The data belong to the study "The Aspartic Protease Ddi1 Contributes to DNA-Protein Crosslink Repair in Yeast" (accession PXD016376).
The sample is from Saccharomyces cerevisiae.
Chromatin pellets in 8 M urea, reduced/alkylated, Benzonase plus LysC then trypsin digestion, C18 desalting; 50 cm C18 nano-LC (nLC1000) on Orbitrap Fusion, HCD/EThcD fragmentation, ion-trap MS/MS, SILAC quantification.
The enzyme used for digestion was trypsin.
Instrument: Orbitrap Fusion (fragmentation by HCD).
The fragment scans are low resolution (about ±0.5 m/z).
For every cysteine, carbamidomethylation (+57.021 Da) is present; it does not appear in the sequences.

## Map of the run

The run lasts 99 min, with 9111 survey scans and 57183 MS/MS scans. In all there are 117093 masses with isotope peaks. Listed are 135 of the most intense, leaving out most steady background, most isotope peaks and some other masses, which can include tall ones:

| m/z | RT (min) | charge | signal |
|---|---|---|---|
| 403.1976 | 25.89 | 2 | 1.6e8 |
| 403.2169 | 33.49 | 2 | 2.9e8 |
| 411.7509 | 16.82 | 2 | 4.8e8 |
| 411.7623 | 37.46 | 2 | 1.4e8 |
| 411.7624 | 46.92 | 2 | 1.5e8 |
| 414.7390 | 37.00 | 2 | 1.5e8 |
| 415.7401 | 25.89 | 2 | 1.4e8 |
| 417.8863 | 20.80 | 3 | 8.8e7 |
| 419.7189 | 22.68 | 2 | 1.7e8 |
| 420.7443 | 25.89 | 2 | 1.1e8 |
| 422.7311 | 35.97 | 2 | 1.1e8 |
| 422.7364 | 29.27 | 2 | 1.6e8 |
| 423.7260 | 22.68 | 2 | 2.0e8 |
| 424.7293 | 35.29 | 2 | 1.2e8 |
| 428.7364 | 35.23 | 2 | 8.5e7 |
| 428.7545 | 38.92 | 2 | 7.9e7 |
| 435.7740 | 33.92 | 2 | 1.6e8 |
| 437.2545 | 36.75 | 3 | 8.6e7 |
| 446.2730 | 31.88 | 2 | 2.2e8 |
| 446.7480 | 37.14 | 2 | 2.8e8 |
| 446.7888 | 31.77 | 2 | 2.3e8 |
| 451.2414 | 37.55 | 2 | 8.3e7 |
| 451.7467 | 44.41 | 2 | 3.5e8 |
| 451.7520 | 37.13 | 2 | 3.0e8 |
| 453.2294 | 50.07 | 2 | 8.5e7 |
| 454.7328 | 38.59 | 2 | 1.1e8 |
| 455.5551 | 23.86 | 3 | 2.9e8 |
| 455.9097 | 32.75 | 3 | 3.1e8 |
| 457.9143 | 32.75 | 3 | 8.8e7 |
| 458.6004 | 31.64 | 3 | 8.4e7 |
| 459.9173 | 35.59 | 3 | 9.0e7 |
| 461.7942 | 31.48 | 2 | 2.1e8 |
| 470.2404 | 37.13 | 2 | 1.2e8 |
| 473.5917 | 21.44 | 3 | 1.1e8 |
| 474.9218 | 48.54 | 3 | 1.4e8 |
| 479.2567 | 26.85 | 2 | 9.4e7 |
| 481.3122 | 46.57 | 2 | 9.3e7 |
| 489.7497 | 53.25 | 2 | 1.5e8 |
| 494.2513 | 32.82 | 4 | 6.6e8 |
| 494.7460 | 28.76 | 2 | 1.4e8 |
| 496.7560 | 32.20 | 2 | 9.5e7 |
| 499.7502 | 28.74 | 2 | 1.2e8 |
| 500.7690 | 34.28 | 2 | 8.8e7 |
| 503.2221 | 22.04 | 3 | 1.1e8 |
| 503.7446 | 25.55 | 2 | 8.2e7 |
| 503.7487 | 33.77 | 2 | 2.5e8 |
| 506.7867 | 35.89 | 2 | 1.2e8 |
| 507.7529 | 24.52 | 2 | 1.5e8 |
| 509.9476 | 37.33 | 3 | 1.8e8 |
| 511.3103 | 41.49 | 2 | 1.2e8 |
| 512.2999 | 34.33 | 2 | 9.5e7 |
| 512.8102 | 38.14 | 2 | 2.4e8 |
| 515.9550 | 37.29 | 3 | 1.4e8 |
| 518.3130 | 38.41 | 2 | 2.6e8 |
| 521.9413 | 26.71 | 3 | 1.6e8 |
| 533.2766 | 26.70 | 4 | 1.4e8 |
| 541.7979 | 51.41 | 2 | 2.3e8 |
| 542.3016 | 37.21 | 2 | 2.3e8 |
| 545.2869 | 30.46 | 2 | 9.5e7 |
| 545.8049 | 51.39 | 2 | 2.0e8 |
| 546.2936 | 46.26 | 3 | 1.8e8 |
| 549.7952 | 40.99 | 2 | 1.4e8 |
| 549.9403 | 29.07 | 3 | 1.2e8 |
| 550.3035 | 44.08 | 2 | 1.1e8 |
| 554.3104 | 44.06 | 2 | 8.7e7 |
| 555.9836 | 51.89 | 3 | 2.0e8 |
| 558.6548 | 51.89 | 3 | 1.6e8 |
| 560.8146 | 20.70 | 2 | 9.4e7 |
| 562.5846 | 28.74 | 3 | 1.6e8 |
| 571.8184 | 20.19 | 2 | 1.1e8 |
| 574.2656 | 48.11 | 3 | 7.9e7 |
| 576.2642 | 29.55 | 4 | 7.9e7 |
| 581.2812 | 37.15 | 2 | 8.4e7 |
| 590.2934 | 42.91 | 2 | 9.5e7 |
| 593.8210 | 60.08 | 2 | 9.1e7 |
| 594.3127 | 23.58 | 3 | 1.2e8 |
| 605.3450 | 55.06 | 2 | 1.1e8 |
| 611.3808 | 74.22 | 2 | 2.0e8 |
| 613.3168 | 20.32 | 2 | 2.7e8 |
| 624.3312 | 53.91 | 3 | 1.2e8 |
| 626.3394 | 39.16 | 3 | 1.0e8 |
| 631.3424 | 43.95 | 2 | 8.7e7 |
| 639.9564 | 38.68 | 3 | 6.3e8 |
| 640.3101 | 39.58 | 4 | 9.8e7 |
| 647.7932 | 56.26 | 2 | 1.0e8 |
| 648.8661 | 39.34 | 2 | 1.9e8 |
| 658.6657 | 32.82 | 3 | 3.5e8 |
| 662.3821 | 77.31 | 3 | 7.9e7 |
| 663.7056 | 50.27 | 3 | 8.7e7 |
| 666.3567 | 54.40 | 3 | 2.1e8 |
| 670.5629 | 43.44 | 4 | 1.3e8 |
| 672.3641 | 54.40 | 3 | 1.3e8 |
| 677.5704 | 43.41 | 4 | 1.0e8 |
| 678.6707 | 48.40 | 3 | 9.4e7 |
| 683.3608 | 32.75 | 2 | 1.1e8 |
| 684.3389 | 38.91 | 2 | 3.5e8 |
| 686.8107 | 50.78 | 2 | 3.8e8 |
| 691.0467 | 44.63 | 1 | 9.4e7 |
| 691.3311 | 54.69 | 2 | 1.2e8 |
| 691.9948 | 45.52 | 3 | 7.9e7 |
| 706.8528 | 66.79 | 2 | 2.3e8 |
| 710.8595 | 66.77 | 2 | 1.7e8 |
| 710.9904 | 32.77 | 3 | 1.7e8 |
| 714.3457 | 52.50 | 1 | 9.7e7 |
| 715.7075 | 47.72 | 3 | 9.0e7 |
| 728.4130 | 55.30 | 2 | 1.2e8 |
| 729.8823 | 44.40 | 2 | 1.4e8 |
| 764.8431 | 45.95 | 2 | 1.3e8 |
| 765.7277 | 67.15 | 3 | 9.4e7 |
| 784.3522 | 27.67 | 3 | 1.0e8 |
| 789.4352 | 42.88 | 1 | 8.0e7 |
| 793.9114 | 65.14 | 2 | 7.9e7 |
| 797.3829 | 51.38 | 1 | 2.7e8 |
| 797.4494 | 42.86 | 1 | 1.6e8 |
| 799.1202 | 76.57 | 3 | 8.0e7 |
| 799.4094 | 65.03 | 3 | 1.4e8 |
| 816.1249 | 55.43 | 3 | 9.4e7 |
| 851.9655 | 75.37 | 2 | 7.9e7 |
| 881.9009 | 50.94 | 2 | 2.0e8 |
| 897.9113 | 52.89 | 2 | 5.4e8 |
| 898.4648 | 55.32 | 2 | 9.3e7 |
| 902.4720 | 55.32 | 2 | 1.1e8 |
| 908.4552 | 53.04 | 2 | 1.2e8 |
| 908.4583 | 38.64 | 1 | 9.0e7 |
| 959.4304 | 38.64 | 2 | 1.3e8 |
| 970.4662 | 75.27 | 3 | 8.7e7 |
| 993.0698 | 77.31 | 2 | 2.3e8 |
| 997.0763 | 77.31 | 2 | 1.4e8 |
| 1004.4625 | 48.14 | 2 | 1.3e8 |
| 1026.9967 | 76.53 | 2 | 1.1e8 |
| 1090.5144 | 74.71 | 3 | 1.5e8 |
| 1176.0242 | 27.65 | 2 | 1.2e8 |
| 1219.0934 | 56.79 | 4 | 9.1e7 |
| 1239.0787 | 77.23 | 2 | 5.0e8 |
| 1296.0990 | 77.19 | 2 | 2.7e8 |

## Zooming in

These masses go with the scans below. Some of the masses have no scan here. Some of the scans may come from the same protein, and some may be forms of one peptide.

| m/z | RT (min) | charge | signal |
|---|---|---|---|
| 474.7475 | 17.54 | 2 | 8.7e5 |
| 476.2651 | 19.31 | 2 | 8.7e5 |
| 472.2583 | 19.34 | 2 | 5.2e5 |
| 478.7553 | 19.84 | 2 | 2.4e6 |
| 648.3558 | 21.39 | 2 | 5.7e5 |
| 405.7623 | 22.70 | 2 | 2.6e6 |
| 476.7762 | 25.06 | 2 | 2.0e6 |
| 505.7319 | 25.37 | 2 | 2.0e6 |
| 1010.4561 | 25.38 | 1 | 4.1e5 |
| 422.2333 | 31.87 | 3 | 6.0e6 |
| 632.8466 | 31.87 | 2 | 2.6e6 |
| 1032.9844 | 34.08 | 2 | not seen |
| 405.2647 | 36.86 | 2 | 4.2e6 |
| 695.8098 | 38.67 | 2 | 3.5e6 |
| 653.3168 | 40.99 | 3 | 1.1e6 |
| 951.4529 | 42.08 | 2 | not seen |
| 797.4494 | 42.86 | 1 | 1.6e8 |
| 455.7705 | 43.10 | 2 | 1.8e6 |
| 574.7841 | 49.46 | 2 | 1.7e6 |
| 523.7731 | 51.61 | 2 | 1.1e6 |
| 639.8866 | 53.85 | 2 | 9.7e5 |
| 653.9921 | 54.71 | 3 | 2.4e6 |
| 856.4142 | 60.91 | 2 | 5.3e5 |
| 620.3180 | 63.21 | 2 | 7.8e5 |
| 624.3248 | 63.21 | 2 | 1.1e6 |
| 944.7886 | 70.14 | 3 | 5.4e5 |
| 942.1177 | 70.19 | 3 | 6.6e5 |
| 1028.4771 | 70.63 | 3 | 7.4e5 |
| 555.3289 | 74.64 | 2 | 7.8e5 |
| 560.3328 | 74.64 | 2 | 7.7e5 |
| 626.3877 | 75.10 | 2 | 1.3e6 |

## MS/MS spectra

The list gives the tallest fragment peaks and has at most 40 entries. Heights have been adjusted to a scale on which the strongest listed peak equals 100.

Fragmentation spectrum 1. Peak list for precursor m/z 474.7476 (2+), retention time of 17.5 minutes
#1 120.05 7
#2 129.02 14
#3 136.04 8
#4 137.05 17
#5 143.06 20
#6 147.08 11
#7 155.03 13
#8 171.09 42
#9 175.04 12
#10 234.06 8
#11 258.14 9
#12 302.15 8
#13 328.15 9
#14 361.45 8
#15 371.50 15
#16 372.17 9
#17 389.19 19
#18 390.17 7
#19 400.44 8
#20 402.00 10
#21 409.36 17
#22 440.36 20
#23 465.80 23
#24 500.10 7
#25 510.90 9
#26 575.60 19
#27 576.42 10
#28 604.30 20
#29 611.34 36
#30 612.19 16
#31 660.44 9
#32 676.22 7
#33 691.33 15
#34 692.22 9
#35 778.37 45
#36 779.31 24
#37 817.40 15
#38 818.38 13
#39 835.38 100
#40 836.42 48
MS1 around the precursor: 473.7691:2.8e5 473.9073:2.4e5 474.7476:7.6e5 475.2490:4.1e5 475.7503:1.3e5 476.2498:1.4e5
Interpreted peaks:
  120.05 F immonium
  137.05 y1-18
  143.06 a2
  155.03 y1
  171.09 b2
  258.14 b3
  302.15 y2
  372.17 y3-17
  389.19 y3
  390.17 y3 isotope
  409.36 y8-18^2
  465.80 parent-18^2
  500.10 y4-17
  604.30 y5
  691.33 y6
  692.22 y6 isotope
  778.37 y7
  779.31 y7 isotope
  817.40 y8-18
  835.38 y8
  836.42 y8 isotope
Candidates, best first: {"LGSSSQSFK(+8.01)": "confident"}
Source protein: Diphthine methyl ester synthase (DPH5, P32469)

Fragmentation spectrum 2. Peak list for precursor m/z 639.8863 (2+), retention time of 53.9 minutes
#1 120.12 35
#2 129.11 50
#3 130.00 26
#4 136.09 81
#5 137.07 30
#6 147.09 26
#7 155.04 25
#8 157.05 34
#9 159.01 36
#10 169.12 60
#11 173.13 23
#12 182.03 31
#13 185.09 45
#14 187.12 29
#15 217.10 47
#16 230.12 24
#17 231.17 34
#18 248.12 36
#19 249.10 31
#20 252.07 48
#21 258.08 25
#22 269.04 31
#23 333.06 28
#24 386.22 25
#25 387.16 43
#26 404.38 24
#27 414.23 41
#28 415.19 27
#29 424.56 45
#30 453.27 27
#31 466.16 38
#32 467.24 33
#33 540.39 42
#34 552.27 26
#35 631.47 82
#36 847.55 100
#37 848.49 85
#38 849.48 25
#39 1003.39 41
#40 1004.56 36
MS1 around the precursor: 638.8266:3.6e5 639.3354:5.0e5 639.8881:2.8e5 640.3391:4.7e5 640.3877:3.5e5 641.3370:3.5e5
Interpreted peaks:
  120.12 F immonium
  155.04 y1
  248.12 a2
  258.08 b2-18
  269.04 y2
  333.06 b3
  424.56 y8^2
  453.27 y4
  552.27 y5
  847.55 y8
  1003.39 y10
Candidates, best first: {"QFGVPVVVAINK(+8.01)": "confident"}
Source protein: C-1-tetrahydrofolate synthase, cytoplasmic (ADE3, P07245)

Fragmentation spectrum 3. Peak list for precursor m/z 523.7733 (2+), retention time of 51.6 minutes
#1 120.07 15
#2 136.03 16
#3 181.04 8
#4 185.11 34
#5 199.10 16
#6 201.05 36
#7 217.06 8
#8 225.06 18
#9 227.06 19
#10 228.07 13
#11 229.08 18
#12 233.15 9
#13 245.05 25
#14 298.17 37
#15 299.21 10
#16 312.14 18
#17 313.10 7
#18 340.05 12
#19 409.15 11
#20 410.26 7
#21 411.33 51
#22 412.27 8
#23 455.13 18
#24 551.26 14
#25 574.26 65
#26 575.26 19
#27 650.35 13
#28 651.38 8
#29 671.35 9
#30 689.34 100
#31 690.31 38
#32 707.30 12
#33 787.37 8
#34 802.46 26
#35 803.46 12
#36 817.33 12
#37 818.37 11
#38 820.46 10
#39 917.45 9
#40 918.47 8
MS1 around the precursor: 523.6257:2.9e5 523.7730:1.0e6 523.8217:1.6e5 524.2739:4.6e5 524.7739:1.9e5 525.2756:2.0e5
Interpreted peaks:
  136.03 Y immonium
  185.11 y1
  217.06 a2
  227.06 b2-18
  245.05 b2
  298.17 y2
  340.05 b3-18
  411.33 y3
  412.27 y3 isotope
  455.13 b4-18
  574.26 y4
  575.26 y4 isotope
  671.35 y5-18
  689.34 y5
  690.31 y5 isotope
  802.46 y6
  803.46 y6 isotope
  917.45 y7
Candidates, best first: {"EDIDYLLR(+10.01)": "confident"}
Source protein: Serine palmitoyltransferase 2 (LCB2, P40970)

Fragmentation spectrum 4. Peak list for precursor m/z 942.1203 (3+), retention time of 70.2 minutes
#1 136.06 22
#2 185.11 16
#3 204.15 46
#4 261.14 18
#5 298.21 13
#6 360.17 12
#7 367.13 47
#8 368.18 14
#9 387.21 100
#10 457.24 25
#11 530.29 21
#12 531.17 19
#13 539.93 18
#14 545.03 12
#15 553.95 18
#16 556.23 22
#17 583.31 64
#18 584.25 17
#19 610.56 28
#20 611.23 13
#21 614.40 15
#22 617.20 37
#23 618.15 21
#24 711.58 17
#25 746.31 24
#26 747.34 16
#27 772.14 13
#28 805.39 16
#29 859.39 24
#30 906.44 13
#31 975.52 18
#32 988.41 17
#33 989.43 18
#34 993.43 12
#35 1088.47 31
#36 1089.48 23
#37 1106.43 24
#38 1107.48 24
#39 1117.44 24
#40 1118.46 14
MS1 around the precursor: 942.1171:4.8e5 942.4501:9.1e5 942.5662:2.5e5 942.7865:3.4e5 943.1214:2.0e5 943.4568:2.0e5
Interpreted peaks:
  136.06 Y immonium
  204.15 y2
  367.13 y3
  368.18 y3 isotope
  530.29 y4
  553.95 b9^2
  610.56 b10^2
  617.20 y5
  711.58 b12^2
  746.31 y6
  805.39 b6
  859.39 y7
  906.44 b7
  988.41 y8
  993.43 b8
  1088.47 b9-18
  1089.48 b9-18 isotope
  1106.43 b9
  1117.44 y9
  1118.46 y9 isotope
Candidates, best first: {"VYLEHYTSILMAASQEELESYYGK": "confident"}
Source protein: Diphthine methyl ester synthase (DPH5, P32469)

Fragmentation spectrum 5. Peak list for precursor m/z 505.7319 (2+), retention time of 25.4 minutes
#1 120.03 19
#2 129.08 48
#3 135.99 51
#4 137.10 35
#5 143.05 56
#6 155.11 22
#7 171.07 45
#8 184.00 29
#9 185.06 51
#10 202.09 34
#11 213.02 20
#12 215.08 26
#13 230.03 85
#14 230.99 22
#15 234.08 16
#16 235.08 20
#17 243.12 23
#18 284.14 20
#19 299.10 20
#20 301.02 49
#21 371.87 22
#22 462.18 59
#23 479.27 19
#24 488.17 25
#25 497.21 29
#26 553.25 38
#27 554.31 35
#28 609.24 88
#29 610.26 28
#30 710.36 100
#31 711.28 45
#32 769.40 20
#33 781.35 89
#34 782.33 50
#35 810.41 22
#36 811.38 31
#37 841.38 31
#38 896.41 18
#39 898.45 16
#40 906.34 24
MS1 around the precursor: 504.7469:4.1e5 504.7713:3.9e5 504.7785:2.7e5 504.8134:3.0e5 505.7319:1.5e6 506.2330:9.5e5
Interpreted peaks:
  120.03 F immonium
  135.99 Y immonium
  185.06 y1
  202.09 a2
  213.02 b2-17
  230.03 b2
  284.14 b3-17
  299.10 y2
  301.02 b3
  462.18 y3
  609.24 y4
  610.26 y4 isotope
  710.36 y5
  711.28 y5 isotope
  781.35 y6
  782.33 y6 isotope
  896.41 y7
Candidates, best first: {"NDATFYNR(+10.01)": "confident"}
Source protein: C-1-tetrahydrofolate synthase, cytoplasmic (ADE3, P07245)

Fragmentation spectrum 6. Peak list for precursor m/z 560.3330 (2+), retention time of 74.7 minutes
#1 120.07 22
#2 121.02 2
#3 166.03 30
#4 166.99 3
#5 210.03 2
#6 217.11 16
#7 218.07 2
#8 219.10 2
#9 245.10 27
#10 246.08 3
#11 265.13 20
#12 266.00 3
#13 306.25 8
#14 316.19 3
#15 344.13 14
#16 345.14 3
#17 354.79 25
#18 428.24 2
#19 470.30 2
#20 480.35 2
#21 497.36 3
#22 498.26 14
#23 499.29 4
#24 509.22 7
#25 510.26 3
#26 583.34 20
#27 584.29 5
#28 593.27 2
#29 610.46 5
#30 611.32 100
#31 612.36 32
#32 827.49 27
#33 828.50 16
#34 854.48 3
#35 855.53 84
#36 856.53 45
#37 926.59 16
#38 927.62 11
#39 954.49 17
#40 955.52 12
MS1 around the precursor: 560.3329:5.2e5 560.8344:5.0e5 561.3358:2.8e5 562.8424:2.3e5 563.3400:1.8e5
Interpreted peaks:
  120.07 F immonium
  166.03 y1
  210.03 a2
  265.13 y2
  306.25 b5^2
  354.79 b6^2
  470.30 a4
  480.35 b4-18
  498.26 b4
  499.29 b4 isotope
  509.22 y4
  510.26 y4 isotope
  583.34 a5
  593.27 b5-18
  611.32 b5
  612.36 b5 isotope
  827.49 a7
  855.53 b7
  856.53 b7 isotope
  926.59 a8
  954.49 b8
  955.52 b8 isotope
Candidates, best first: {"R(+10.01)AFLIPFVF": "confident"}
Source protein: Very-long-chain enoyl-CoA reductase (TSC13, Q99190)

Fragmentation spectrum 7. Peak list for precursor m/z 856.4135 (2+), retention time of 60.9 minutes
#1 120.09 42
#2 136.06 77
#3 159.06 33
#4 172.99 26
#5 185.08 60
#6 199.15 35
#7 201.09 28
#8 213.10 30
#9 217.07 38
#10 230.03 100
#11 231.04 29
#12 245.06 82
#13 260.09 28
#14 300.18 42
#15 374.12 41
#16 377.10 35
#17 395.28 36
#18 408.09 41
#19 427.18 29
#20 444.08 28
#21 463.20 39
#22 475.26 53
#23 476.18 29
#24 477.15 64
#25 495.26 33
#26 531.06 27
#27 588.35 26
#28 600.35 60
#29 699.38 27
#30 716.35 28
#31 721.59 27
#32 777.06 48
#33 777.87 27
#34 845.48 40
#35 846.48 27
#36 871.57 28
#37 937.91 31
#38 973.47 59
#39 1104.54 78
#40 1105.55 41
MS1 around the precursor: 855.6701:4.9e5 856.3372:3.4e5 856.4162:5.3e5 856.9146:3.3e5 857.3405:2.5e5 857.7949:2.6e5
Interpreted peaks:
  136.06 Y immonium
  217.07 a2
  245.06 b2
  260.09 y2
  374.12 y3
  408.09 b3
  475.26 y4
  477.15 b4-18
  495.26 b4
  588.35 y5
  699.38 y6-17
  716.35 y6
  845.48 y7
  846.48 y7 isotope
  973.47 y8
  1104.54 y9
  1105.55 y9 isotope
Candidates, best first: {"DEYSLMQEQLTNLK": "confident"}
Source protein: Regulatory protein SWI6 (SWI6, P09959)

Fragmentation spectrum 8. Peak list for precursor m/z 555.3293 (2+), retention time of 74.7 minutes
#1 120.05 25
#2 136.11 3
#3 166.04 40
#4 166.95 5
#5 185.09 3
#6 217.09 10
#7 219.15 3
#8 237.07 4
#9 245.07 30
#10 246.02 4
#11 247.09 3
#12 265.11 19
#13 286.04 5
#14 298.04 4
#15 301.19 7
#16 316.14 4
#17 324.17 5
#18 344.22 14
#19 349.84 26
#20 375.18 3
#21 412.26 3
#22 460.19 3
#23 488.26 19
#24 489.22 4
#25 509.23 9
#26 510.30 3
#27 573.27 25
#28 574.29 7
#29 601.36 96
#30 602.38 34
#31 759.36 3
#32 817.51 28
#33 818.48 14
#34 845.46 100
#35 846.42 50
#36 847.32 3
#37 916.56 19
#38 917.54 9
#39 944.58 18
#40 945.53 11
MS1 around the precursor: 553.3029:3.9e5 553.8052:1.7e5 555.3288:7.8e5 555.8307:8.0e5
Compared with scan 6, the neutral mass is about 10.01 Da lighter. Shared peaks include scan 6's y1, y2 and y4. Shifted by that mass, divided by the ion's charge: scan 6's b4 to 488.26, b5 to 601.36, b5^2 to 301.19, b6^2 to 349.84, b7 to 845.46.
Interpreted peaks:
  120.05 F immonium
  166.04 y1
  245.07 b4^2
  265.11 y2
  301.19 b5^2
  349.84 b6^2
  375.18 b3
  412.26 y3
  460.19 a4
  488.26 b4
  489.22 b4 isotope
  509.23 y4
  510.30 y4 isotope
  573.27 a5
  601.36 b5
  602.38 b5 isotope
  817.51 a7
  845.46 b7
  846.42 b7 isotope
  916.56 a8
  944.58 b8
  945.53 b8 isotope
Candidates, best first: {"RAFLIPFVF": "confident"}
Source protein: Very-long-chain enoyl-CoA reductase (TSC13, Q99190)

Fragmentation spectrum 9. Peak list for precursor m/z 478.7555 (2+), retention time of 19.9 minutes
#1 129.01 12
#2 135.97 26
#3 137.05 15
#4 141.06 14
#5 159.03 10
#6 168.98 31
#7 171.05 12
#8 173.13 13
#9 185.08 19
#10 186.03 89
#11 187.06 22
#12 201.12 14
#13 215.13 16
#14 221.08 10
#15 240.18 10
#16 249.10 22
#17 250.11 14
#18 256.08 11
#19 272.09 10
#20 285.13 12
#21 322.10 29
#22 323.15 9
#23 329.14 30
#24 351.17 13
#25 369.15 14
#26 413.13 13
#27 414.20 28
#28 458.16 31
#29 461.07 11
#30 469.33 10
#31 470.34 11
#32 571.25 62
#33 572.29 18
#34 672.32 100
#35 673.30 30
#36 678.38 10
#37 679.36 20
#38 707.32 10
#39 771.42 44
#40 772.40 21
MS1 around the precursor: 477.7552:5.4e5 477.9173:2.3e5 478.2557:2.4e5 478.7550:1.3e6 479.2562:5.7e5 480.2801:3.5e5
Interpreted peaks:
  168.98 b2-17
  185.08 y1
  186.03 b2
  272.09 y2
  285.13 b3
  329.14 y3
  369.15 b4-17
  458.16 y4
  571.25 y5
  572.29 y5 isotope
  672.32 y6
  673.30 y6 isotope
  771.42 y7
Candidates, best first: {"ANVTIEGSR(+10.01)": "confident"}
Source protein: C-1-tetrahydrofolate synthase, cytoplasmic (ADE3, P07245)

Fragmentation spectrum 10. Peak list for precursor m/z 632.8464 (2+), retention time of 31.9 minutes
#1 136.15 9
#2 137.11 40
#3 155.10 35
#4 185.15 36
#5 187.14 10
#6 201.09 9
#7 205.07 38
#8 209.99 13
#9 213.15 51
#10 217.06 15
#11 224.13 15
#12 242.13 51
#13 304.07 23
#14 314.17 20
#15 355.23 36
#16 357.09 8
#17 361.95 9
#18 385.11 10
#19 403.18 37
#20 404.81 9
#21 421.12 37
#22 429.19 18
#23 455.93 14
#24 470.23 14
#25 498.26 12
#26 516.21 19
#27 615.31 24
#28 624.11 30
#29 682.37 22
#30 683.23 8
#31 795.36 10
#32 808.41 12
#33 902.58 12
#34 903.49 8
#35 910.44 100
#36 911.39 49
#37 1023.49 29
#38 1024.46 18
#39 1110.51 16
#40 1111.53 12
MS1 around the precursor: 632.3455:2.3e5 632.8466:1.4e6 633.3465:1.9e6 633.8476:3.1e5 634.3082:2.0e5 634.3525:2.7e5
Interpreted peaks:
  137.11 y1-18
  155.10 y1
  224.13 y2-18
  242.13 y2
  355.23 y3
  357.09 y6^2
  455.93 b8^2 or y8-18^2
  470.23 y4
  624.11 parent-18^2
  682.37 b6
  683.23 b6 isotope
  795.36 b7
  910.44 b8
  911.39 b8 isotope
  1023.49 b9
  1024.46 b9 isotope
  1110.51 b10
  1111.53 b10 isotope
Candidates, best first: {"GLR(+10.01)DTEIDLSK(+8.01)": "confident"}
Source protein: Very-long-chain enoyl-CoA reductase (TSC13, Q99190)

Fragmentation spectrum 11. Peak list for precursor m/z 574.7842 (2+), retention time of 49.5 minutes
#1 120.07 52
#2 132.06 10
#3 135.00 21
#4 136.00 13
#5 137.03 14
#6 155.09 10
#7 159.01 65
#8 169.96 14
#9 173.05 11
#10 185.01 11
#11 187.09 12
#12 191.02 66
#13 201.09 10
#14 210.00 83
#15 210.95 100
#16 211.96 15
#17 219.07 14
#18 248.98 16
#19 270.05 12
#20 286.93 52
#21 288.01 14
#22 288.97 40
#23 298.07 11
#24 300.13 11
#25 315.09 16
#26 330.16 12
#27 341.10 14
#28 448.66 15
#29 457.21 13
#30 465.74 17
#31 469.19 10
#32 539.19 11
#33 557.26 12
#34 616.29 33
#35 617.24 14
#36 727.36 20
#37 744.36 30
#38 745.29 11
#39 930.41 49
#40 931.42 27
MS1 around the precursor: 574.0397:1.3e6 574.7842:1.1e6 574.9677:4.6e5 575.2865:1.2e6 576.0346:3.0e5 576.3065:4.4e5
Interpreted peaks:
  120.07 F immonium
  137.03 y1-18
  155.09 y1
  159.01 W immonium
  191.02 a2
  201.09 b2-18
  219.07 b2
  270.05 y2
  341.10 y3
  465.74 y7^2
  469.19 y4
  539.19 y8^2
  616.29 y5
  617.24 y5 isotope
  727.36 y6-17
  744.36 y6
  745.29 y6 isotope
  930.41 y7
  931.42 y7 isotope
Candidates, best first: {"AFWQFQADK(+8.01)": "confident"}
Source protein: S-formylglutathione hydrolase (YJL068C, P40363)

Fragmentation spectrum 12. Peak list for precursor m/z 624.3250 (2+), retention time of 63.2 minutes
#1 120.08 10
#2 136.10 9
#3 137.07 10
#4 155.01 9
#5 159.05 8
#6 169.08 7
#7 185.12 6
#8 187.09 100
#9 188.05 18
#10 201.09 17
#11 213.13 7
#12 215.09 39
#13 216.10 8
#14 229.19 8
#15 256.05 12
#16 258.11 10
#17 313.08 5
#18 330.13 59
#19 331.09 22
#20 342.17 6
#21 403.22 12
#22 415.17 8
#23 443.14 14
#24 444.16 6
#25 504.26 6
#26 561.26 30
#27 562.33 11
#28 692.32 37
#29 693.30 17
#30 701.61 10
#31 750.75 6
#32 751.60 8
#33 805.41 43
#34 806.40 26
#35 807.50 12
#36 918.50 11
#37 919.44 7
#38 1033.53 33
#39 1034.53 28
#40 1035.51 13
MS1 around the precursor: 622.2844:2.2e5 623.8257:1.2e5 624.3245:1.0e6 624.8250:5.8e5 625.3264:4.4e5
Interpreted peaks:
  120.08 F immonium
  137.07 y1-18
  155.01 y1
  187.09 a2
  215.09 b2
  256.05 y2
  313.08 b3-17
  330.13 b3
  403.22 y3
  415.17 a4
  443.14 b4
  504.26 y4
  561.26 y5
  562.33 y5 isotope
  692.32 y6
  693.30 y6 isotope
  805.41 y7
  806.40 y7 isotope
  918.50 y8
  919.44 y8 isotope
  1033.53 y9
Candidates, best first: {"DVDILMGTFTK(+8.01)": "confident"}
Source protein: Serine palmitoyltransferase 2 (LCB2, P40970)

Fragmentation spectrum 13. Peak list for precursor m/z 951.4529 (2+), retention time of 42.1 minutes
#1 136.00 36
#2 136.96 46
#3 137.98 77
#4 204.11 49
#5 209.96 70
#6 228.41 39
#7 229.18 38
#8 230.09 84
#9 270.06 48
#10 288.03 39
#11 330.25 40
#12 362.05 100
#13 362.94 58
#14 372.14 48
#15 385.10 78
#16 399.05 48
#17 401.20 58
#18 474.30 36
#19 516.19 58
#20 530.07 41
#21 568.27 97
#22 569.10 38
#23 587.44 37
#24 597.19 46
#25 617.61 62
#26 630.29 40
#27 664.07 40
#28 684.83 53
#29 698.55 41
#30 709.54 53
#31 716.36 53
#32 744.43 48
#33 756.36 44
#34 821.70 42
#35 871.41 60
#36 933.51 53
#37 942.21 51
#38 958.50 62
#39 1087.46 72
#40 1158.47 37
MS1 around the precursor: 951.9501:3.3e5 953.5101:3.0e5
Interpreted peaks:
  330.25 b3
  516.19 b5
  568.27 y5
  569.10 y5 isotope
  744.43 b7
  756.36 y7
  871.41 y8
  942.21 parent-18^2
  958.50 y9
  1087.46 y10
  1158.47 y11
Candidates, best first: {"IDTSVIDAESDSTPNTAR(+10.01)": "confident"}
Source protein: Regulatory protein SWI6 (SWI6, P09959)

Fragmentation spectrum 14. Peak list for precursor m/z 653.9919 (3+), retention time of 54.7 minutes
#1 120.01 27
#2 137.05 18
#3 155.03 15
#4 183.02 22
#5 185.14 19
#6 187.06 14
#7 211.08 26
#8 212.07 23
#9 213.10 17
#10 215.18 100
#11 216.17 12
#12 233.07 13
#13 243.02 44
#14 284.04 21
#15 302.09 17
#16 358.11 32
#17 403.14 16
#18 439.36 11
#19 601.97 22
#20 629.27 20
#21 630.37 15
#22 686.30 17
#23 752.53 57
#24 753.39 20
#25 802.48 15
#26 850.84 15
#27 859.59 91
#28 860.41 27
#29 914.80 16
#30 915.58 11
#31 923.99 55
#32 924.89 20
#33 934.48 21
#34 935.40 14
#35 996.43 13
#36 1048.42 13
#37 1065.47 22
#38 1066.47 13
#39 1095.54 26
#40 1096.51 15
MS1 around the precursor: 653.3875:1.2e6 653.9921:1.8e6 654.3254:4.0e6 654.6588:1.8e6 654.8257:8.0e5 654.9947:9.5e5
Interpreted peaks:
  120.01 F immonium
  137.05 y1-18
  155.03 y1
  215.18 a2
  243.02 b2
  358.11 b3
  403.14 y3
  439.36 b8-18^2
  601.97 y10^2
  629.27 y5
  686.30 y6
  752.53 y13^2
  859.59 y15^2
  923.99 y16^2
  934.48 y8
  935.40 y8 isotope
  1048.42 y9-17
  1065.47 y9
  1066.47 y9 isotope
Candidates, best first: {"LEDVSITHMTFGPEFTK(+8.01)": "confident"}
Source protein: Prohibitin-1 (PHB1, P40961)

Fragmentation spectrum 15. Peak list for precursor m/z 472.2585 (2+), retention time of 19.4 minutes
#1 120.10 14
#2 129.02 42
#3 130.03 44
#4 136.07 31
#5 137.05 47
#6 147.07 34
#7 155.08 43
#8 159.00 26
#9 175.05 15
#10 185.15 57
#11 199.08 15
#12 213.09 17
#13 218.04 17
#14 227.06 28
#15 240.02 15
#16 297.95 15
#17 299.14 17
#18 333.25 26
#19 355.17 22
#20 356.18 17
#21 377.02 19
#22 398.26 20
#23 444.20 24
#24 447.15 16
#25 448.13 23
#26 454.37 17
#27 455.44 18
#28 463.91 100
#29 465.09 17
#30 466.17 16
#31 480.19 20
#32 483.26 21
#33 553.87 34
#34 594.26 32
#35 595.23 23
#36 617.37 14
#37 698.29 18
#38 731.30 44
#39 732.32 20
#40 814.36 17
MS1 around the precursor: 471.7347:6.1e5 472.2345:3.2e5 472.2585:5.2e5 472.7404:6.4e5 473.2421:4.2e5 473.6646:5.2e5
Interpreted peaks:
  129.02 y1-18
  147.07 y1
  185.15 a2
  213.09 b2
  218.04 y2
  444.20 y4
  731.30 y7
  732.32 y7 isotope
Candidates, best first: {"LVGTEPEAK": "fairly confident"}
Source protein: C-1-tetrahydrofolate synthase, cytoplasmic (ADE3, P07245)

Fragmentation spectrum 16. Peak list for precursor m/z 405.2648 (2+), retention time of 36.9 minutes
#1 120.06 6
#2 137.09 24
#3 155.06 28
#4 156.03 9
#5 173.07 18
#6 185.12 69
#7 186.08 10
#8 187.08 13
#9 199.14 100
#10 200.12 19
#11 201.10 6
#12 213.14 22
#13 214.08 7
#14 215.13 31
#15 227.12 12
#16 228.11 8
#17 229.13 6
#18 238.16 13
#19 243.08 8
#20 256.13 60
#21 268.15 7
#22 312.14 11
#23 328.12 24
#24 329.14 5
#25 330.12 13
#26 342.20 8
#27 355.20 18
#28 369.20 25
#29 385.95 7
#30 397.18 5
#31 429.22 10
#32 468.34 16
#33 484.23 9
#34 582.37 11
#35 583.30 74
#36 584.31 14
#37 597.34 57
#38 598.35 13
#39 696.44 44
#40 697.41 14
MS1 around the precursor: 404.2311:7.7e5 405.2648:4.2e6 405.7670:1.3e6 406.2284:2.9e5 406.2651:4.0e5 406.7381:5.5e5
Interpreted peaks:
  137.09 y1-18
  155.06 y1
  199.14 a2
  227.12 b2
  238.16 y2-18
  256.13 y2
  342.20 b3
  369.20 y3
  468.34 y4
  583.30 y5
  584.31 y5 isotope
  696.44 y6
  697.41 y6 isotope
Candidates, best first: {"LIDVITK(+8.01)": "leaning", "ILDVLTK(+8.01)": "doubtful"}
Leucine and isoleucine cannot be told apart here.
Source protein: Prohibitin-1 (PHB1, P40961) (or a close relative)

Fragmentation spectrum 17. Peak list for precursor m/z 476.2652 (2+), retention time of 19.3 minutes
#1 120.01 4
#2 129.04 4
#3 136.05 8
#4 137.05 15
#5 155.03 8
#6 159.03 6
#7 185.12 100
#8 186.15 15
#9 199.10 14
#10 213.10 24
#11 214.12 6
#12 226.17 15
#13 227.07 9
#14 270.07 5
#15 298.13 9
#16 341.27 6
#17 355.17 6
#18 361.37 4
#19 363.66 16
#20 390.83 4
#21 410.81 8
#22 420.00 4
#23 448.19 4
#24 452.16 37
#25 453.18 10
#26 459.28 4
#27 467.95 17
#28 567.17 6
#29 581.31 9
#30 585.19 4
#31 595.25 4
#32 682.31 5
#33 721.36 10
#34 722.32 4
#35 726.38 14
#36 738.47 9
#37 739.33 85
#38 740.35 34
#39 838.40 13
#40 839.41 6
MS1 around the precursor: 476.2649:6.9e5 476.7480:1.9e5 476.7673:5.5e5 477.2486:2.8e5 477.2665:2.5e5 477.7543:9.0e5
Relative to scan 15, the neutral mass is about 8.01 Da heavier. Recurring here: scan 15's b2. Shifted by that mass: scan 15's y1 to 155.03, y2 to 226.17, y4 to 452.16, y7 to 739.33.
Interpreted peaks:
  137.05 y1-18
  155.03 y1
  185.12 a2
  213.10 b2
  226.17 y2
  270.07 b3
  355.17 y3
  452.16 y4
  453.18 y4 isotope
  581.31 y5
  682.31 y6
  721.36 y7-18
  726.38 b7
  739.33 y7
  740.35 y7 isotope
  838.40 y8
  839.41 y8 isotope
Candidates, best first: {"LVGTEPEAK(+8.01)": "confident"}
Source protein: C-1-tetrahydrofolate synthase, cytoplasmic (ADE3, P07245)

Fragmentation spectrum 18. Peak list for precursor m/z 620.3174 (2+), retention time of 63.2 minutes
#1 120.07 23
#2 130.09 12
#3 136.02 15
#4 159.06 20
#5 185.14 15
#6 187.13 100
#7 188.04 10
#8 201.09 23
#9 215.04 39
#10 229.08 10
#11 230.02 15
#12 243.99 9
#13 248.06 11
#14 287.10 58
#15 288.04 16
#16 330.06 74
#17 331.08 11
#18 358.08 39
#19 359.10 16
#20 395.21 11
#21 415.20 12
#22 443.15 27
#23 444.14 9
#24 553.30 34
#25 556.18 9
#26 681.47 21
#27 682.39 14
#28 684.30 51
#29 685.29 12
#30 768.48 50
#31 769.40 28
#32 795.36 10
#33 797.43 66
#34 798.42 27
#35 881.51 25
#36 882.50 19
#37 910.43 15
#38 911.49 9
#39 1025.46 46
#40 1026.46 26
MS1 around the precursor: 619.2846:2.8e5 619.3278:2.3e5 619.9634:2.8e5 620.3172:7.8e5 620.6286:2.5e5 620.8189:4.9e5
Against scan 12, the neutral mass is about 8.02 Da lighter. Shared peaks include scan 12's b2, b3 and b4. Shifted by that mass: scan 12's y2 to 248.06, y3 to 395.21, y5 to 553.30, y6 to 684.30, y7 to 797.43.
Interpreted peaks:
  120.07 F immonium
  130.09 y1-17
  187.13 a2
  215.04 b2
  230.02 y2-18
  248.06 y2
  330.06 b3
  395.21 y3
  415.20 a4
  443.15 b4
  444.14 b4 isotope
  553.30 y5
  556.18 b5
  684.30 y6
  685.29 y6 isotope
  797.43 y7
  798.42 y7 isotope
  910.43 y8
  911.49 y8 isotope
  1025.46 y9
  1026.46 y9 isotope
Candidates, best first: {"DVDILMGTFTK": "confident"}
Source protein: Serine palmitoyltransferase 2 (LCB2, P40970)

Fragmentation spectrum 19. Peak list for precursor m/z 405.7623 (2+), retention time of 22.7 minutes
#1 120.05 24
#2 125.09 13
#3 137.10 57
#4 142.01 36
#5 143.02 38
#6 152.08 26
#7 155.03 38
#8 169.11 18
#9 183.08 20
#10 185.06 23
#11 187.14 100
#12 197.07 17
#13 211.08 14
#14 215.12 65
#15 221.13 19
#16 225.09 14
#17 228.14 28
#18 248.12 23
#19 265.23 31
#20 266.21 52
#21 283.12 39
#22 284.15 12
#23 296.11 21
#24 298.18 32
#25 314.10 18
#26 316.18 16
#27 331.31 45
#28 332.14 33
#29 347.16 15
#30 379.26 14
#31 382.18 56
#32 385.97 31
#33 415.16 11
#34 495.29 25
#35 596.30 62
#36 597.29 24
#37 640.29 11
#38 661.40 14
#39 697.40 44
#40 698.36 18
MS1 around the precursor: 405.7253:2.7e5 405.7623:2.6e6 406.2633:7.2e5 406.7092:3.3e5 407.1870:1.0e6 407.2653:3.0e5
Interpreted peaks:
  137.10 y1-18
  155.03 y1
  187.14 a2
  197.07 b2-18
  215.12 b2
  248.12 y4^2
  283.12 y2
  316.18 b3
  382.18 y3
  495.29 y4
  596.30 y5
  597.29 y5 isotope
  697.40 y6
  698.36 y6 isotope
Candidates, best first: {"LTTIVQK(+8.01)": "confident"}
Source protein: C-1-tetrahydrofolate synthase, cytoplasmic (ADE3, P07245)

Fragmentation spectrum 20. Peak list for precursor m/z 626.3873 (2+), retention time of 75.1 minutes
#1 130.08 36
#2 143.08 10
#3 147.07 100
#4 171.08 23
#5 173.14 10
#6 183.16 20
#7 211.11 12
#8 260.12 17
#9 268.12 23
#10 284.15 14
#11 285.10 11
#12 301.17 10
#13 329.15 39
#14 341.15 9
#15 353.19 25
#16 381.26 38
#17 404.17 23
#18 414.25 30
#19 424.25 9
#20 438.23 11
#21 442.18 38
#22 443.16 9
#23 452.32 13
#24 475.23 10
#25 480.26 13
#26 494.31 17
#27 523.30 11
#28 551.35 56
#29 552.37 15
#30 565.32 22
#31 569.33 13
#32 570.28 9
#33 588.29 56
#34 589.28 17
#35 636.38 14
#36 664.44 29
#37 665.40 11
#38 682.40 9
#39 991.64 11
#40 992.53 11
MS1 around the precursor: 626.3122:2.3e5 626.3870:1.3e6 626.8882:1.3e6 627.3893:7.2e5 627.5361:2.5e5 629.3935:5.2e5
Interpreted peaks:
  143.08 a2
  147.07 y1
  171.08 b2
  260.12 y2
  284.15 b3
  353.19 a4
  381.26 b4
  404.17 y4
  475.23 y5
  494.31 b5
  523.30 a6
  551.35 b6
  552.37 b6 isotope
  588.29 y6
  589.28 y6 isotope
  636.38 a7
  664.44 b7
  665.40 b7 isotope
Candidates, best first: {"VALPIGIIASGIQ": "confident"}
Source protein: Prohibitin-1 (PHB1, P40961)

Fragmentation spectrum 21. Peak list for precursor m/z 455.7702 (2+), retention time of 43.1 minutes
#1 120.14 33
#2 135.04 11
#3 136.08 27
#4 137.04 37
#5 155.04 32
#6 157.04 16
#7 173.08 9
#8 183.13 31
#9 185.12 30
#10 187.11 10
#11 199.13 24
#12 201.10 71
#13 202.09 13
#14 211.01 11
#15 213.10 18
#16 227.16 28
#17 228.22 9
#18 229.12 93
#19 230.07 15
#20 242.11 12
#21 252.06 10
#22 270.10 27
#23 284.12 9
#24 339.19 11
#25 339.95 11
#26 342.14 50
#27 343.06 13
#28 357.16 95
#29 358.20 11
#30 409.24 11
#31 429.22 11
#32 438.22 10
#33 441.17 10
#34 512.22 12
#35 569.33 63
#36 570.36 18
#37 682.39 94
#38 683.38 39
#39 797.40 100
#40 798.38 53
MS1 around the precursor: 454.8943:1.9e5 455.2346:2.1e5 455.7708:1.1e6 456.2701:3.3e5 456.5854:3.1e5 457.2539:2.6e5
Interpreted peaks:
  137.04 y1-18
  155.04 y1
  201.10 a2
  211.01 b2-18
  229.12 b2
  252.06 y2-18
  270.10 y2
  339.19 y3-18
  342.14 b3
  357.16 y3
  358.20 y3 isotope
  438.22 y4-18
  569.33 y5
  570.36 y5 isotope
  682.39 y6
  683.38 y6 isotope
  797.40 y7
  798.38 y7 isotope
Candidates, best first: {"IDLLVSDK(+8.01)": "confident"}
Source protein: Dihydroxy-acid dehydratase, mitochondrial (ILV3, P39522)

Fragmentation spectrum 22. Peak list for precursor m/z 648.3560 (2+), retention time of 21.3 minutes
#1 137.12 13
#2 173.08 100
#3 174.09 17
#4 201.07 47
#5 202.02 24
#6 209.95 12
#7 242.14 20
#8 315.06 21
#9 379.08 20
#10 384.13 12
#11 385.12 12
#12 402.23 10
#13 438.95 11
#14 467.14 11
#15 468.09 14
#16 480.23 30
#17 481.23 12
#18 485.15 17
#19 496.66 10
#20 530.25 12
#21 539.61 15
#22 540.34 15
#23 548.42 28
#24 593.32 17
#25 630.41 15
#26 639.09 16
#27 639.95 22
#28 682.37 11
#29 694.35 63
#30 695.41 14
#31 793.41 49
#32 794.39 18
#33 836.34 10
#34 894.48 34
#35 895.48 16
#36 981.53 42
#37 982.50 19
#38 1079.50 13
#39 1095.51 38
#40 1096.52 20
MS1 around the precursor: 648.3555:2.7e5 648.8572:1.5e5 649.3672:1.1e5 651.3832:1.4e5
Interpreted peaks:
  137.12 y1-18
  173.08 a2
  201.07 b2
  242.14 y2
  315.06 b3
  379.08 y3
  384.13 b4-18
  402.23 b4
  480.23 y4
  481.23 y4 isotope
  485.15 b5-18
  548.42 y10^2
  593.32 y5
  694.35 y6
  695.41 y6 isotope
  793.41 y7
  794.39 y7 isotope
  894.48 y8
  895.48 y8 isotope
  981.53 y9
  982.50 y9 isotope
  1095.51 y10
  1096.52 y10 isotope
Candidates, best first: {"SLNSTVTITHSK(+8.01)": "confident"}
Source protein: C-1-tetrahydrofolate synthase, cytoplasmic (ADE3, P07245)

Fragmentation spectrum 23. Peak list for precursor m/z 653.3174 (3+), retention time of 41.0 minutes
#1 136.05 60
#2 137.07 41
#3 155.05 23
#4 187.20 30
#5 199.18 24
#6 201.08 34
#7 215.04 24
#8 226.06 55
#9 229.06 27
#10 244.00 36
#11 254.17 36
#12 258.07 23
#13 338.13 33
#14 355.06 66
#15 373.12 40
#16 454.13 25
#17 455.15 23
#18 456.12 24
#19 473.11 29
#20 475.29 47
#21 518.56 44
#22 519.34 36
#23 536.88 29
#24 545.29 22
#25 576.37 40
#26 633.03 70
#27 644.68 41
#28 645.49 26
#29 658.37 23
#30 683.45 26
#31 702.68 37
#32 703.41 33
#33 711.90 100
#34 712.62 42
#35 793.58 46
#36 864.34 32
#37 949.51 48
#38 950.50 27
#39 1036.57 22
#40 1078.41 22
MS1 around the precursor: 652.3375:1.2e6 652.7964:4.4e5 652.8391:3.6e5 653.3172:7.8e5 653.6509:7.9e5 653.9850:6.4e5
Interpreted peaks:
  136.05 Y immonium
  155.05 y1
  187.20 b3^2
  226.06 b2-18
  244.00 b2
  254.17 y2
  355.06 b3-18
  373.12 b3
  456.12 y12^3
  475.29 y8^2
  518.56 y9^2
  545.29 y4
  576.37 y10^2
  633.03 y11^2
  658.37 y5
  683.45 y12^2
  711.90 y13^2
  793.58 y14^2
  949.51 y8
  950.50 y8 isotope
  1036.57 y9
Candidates, best first: {"ENEYGTLDSPGHLYQVK(+8.01)": "confident"}
Source protein: Serine palmitoyltransferase 2 (LCB2, P40970)

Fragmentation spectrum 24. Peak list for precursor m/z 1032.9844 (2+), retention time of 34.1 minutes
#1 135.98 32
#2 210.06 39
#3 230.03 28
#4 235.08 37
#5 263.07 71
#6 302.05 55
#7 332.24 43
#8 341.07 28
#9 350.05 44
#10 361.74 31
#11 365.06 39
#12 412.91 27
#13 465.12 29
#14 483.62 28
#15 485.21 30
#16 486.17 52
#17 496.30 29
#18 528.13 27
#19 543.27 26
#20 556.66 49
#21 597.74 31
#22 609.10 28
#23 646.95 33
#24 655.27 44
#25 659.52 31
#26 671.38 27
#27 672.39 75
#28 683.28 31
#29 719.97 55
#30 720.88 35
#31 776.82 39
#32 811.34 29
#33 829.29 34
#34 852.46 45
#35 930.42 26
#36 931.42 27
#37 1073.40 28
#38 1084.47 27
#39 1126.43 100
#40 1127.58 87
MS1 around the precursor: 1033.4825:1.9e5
Interpreted peaks:
  235.08 a2
  263.07 b2
  350.05 b3
  485.21 y4
  609.10 b5-18
  671.38 y12^2
  719.97 y13^2
  776.82 y14^2
  811.34 b7
  829.29 y7
  930.42 y8
  1126.43 y10
  1127.58 y10 isotope
Candidates, best first: {"YVSYNPSQPVTENTSNEK(+8.01)": "confident"}
Source protein: Bud site selection protein 3 (BUD3, P25558)

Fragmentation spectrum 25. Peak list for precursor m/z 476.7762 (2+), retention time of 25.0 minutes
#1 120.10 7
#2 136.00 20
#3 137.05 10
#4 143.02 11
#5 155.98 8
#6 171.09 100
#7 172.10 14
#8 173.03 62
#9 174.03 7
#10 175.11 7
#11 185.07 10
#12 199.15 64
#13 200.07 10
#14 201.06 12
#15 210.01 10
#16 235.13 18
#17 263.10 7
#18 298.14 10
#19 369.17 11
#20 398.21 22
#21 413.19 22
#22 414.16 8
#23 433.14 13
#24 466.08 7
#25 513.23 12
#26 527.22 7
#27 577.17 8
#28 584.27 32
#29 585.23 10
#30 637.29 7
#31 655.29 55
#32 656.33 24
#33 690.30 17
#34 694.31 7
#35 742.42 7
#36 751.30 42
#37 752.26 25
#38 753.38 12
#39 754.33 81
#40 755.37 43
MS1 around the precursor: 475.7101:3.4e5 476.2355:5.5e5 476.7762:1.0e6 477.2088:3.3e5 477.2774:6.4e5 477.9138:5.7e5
Interpreted peaks:
  171.09 a2
  185.07 y1
  199.15 b2
  298.14 b3
  369.17 b4
  398.21 y3
  513.23 y4
  527.22 a6
  584.27 y5
  585.23 y5 isotope
  637.29 y6-18
  655.29 y6
  656.33 y6 isotope
  754.33 y7
  755.37 y7 isotope
Candidates, best first: {"VVVAADVNR(+10.01)": "confident"}
Source protein: C-1-tetrahydrofolate synthase, cytoplasmic (ADE3, P07245)

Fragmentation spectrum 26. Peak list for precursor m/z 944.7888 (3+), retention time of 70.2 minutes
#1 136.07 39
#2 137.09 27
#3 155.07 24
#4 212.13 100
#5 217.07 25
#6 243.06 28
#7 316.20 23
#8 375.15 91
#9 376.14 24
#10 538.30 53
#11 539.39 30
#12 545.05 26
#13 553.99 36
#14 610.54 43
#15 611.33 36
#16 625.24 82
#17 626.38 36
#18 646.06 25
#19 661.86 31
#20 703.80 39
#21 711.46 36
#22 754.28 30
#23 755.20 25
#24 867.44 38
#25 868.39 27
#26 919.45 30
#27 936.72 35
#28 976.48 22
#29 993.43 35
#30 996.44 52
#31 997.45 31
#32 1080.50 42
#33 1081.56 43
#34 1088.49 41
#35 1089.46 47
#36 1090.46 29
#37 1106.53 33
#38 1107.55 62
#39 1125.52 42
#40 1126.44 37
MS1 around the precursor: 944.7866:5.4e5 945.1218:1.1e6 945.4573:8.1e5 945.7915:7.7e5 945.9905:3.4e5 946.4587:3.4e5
Against scan 4, the neutral mass is about 8.01 Da heavier. Recurring here: that scan's b8, b9, b9^2, b10^2 and b12^2. Shifted by that mass: scan 4's y2 to 212.13, y3 to 375.15, y4 to 538.30, y5 to 625.24, y6 to 754.28.
Interpreted peaks:
  136.07 Y immonium
  155.07 y1
  212.13 y2
  375.15 y3
  538.30 y4
  553.99 b9^2
  610.54 b10^2
  625.24 y5
  626.38 y5 isotope
  711.46 b12^2
  754.28 y6
  867.44 y7
  868.39 y7 isotope
  993.43 b8
  996.44 y8
  997.45 y8 isotope
  1088.49 b9-18
  1106.53 b9
  1125.52 y9
  1126.44 y9 isotope
Candidates, best first: {"VYLEHYTSILMAASQEELESYYGK(+8.01)": "confident"}
Source protein: Diphthine methyl ester synthase (DPH5, P32469)

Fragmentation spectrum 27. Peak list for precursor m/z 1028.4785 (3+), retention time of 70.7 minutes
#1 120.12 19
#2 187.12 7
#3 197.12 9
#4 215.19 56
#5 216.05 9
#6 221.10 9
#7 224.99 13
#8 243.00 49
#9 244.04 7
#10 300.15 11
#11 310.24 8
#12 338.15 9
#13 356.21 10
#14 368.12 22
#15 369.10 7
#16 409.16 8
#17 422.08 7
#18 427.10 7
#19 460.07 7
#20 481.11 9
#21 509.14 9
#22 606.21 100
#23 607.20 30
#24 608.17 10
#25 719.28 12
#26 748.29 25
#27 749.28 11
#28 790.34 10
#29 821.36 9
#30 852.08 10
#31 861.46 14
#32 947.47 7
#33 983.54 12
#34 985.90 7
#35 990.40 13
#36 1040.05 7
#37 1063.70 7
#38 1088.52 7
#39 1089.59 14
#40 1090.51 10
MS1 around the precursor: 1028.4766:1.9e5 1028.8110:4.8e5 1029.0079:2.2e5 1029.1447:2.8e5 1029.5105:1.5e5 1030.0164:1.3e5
Interpreted peaks:
  120.12 F immonium
  215.19 a2
  224.99 b2-18
  243.00 b2
  338.15 b3-18
  356.21 b3
  409.16 b4-18
  422.08 y3
  427.10 b4
  509.14 y4
  606.21 y5
  607.20 y5 isotope
  719.28 y6
  748.29 a7
  790.34 y7
  852.08 y15^2
  1088.52 y10
Candidates, best first: {"EIIADSFETIMMAQHYDANIAIPSCDK": "fairly confident"}
Source protein: Dihydroxy-acid dehydratase, mitochondrial (ILV3, P39522)

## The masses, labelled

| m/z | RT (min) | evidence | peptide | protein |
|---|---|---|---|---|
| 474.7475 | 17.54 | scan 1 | LGSSSQSFK(+8.01) | DPH5 |
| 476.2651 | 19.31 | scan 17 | LVGTEPEAK(+8.01) | ADE3 |
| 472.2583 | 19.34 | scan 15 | LVGTEPEAK | ADE3 |
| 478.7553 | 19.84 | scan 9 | ANVTIEGSR(+10.01) | ADE3 |
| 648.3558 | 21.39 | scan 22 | SLNSTVTITHSK(+8.01) | ADE3 |
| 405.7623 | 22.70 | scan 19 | LTTIVQK(+8.01) | ADE3 |
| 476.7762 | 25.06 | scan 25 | VVVAADVNR(+10.01) | ADE3 |
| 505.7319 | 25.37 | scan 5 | NDATFYNR(+10.01) | ADE3 |
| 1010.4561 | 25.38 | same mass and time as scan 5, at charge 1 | NDATFYNR(+10.01) | ADE3 |
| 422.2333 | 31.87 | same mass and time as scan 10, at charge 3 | GLR(+10.01)DTEIDLSK(+8.01) | TSC13 |
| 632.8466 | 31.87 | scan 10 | GLR(+10.01)DTEIDLSK(+8.01) | TSC13 |
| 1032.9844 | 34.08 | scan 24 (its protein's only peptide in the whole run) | YVSYNPSQPVTENTSNEK(+8.01) | BUD3 (rests on one peptide) |
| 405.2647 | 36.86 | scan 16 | LIDVITK(+8.01) (I or L uncertain) | PHB1 (or a close relative) |
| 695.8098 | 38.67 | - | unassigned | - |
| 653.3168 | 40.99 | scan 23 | ENEYGTLDSPGHLYQVK(+8.01) | LCB2 |
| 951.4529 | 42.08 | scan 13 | IDTSVIDAESDSTPNTAR(+10.01) | SWI6 |
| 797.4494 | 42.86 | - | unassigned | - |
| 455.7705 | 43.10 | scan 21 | IDLLVSDK(+8.01) | ILV3 |
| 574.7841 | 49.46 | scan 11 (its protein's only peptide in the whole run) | AFWQFQADK(+8.01) | YJL068C (rests on one peptide) |
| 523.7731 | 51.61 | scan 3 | EDIDYLLR(+10.01) | LCB2 |
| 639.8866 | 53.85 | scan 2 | QFGVPVVVAINK(+8.01) | ADE3 |
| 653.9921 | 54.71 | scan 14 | LEDVSITHMTFGPEFTK(+8.01) | PHB1 |
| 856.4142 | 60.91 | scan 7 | DEYSLMQEQLTNLK | SWI6 |
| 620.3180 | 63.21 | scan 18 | DVDILMGTFTK | LCB2 |
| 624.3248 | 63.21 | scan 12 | DVDILMGTFTK(+8.01) | LCB2 |
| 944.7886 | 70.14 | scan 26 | VYLEHYTSILMAASQEELESYYGK(+8.01) | DPH5 |
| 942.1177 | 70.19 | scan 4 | VYLEHYTSILMAASQEELESYYGK | DPH5 |
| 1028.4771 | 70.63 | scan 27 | EIIADSFETIMMAQHYDANIAIPSCDK | ILV3 |
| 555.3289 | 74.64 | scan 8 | RAFLIPFVF | TSC13 |
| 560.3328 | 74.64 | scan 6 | R(+10.01)AFLIPFVF | TSC13 |
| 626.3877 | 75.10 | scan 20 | VALPIGIIASGIQ | PHB1 |

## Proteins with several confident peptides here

- Scans 1, 4 and 26: 2 peptides of Diphthine methyl ester synthase (DPH5, P32469). These scans cover residues 29-52 and 222-230 of its 300 residues.
- Scans 2, 5, 9, 15, 17, 19, 22 and 25: 7 peptides of C-1-tetrahydrofolate synthase, cytoplasmic (ADE3, P07245). These scans cover residues 156-164, 184-195, 476-483, 594-602, 663-671, 759-770 and 838-844 of its 946 residues.
- Scans 3, 12, 18 and 23: 3 peptides of Serine palmitoyltransferase 2 (LCB2, P40970). These scans cover residues 25-41, 356-366 and 506-513 of its 561 residues.
- Scans 6, 8 and 10: 2 peptides of Very-long-chain enoyl-CoA reductase (TSC13, Q99190). These scans cover residues 11-21 and 302-310 of its 310 residues.
- Scans 7 and 13: 2 peptides of Regulatory protein SWI6 (SWI6, P09959). These scans cover residues 167-184 and 614-627 of its 803 residues.
- Scans 14, 16 and 20: 3 peptides of Prohibitin-1 (PHB1, P40961). These scans cover residues 7-26 and 167-183 of its 287 residues. 1 of the peptides could also come from a close relative.
- Scans 21 and 27: 2 peptides of Dihydroxy-acid dehydratase, mitochondrial (ILV3, P39522). These scans cover residues 119-145 and 539-546 of its 585 residues.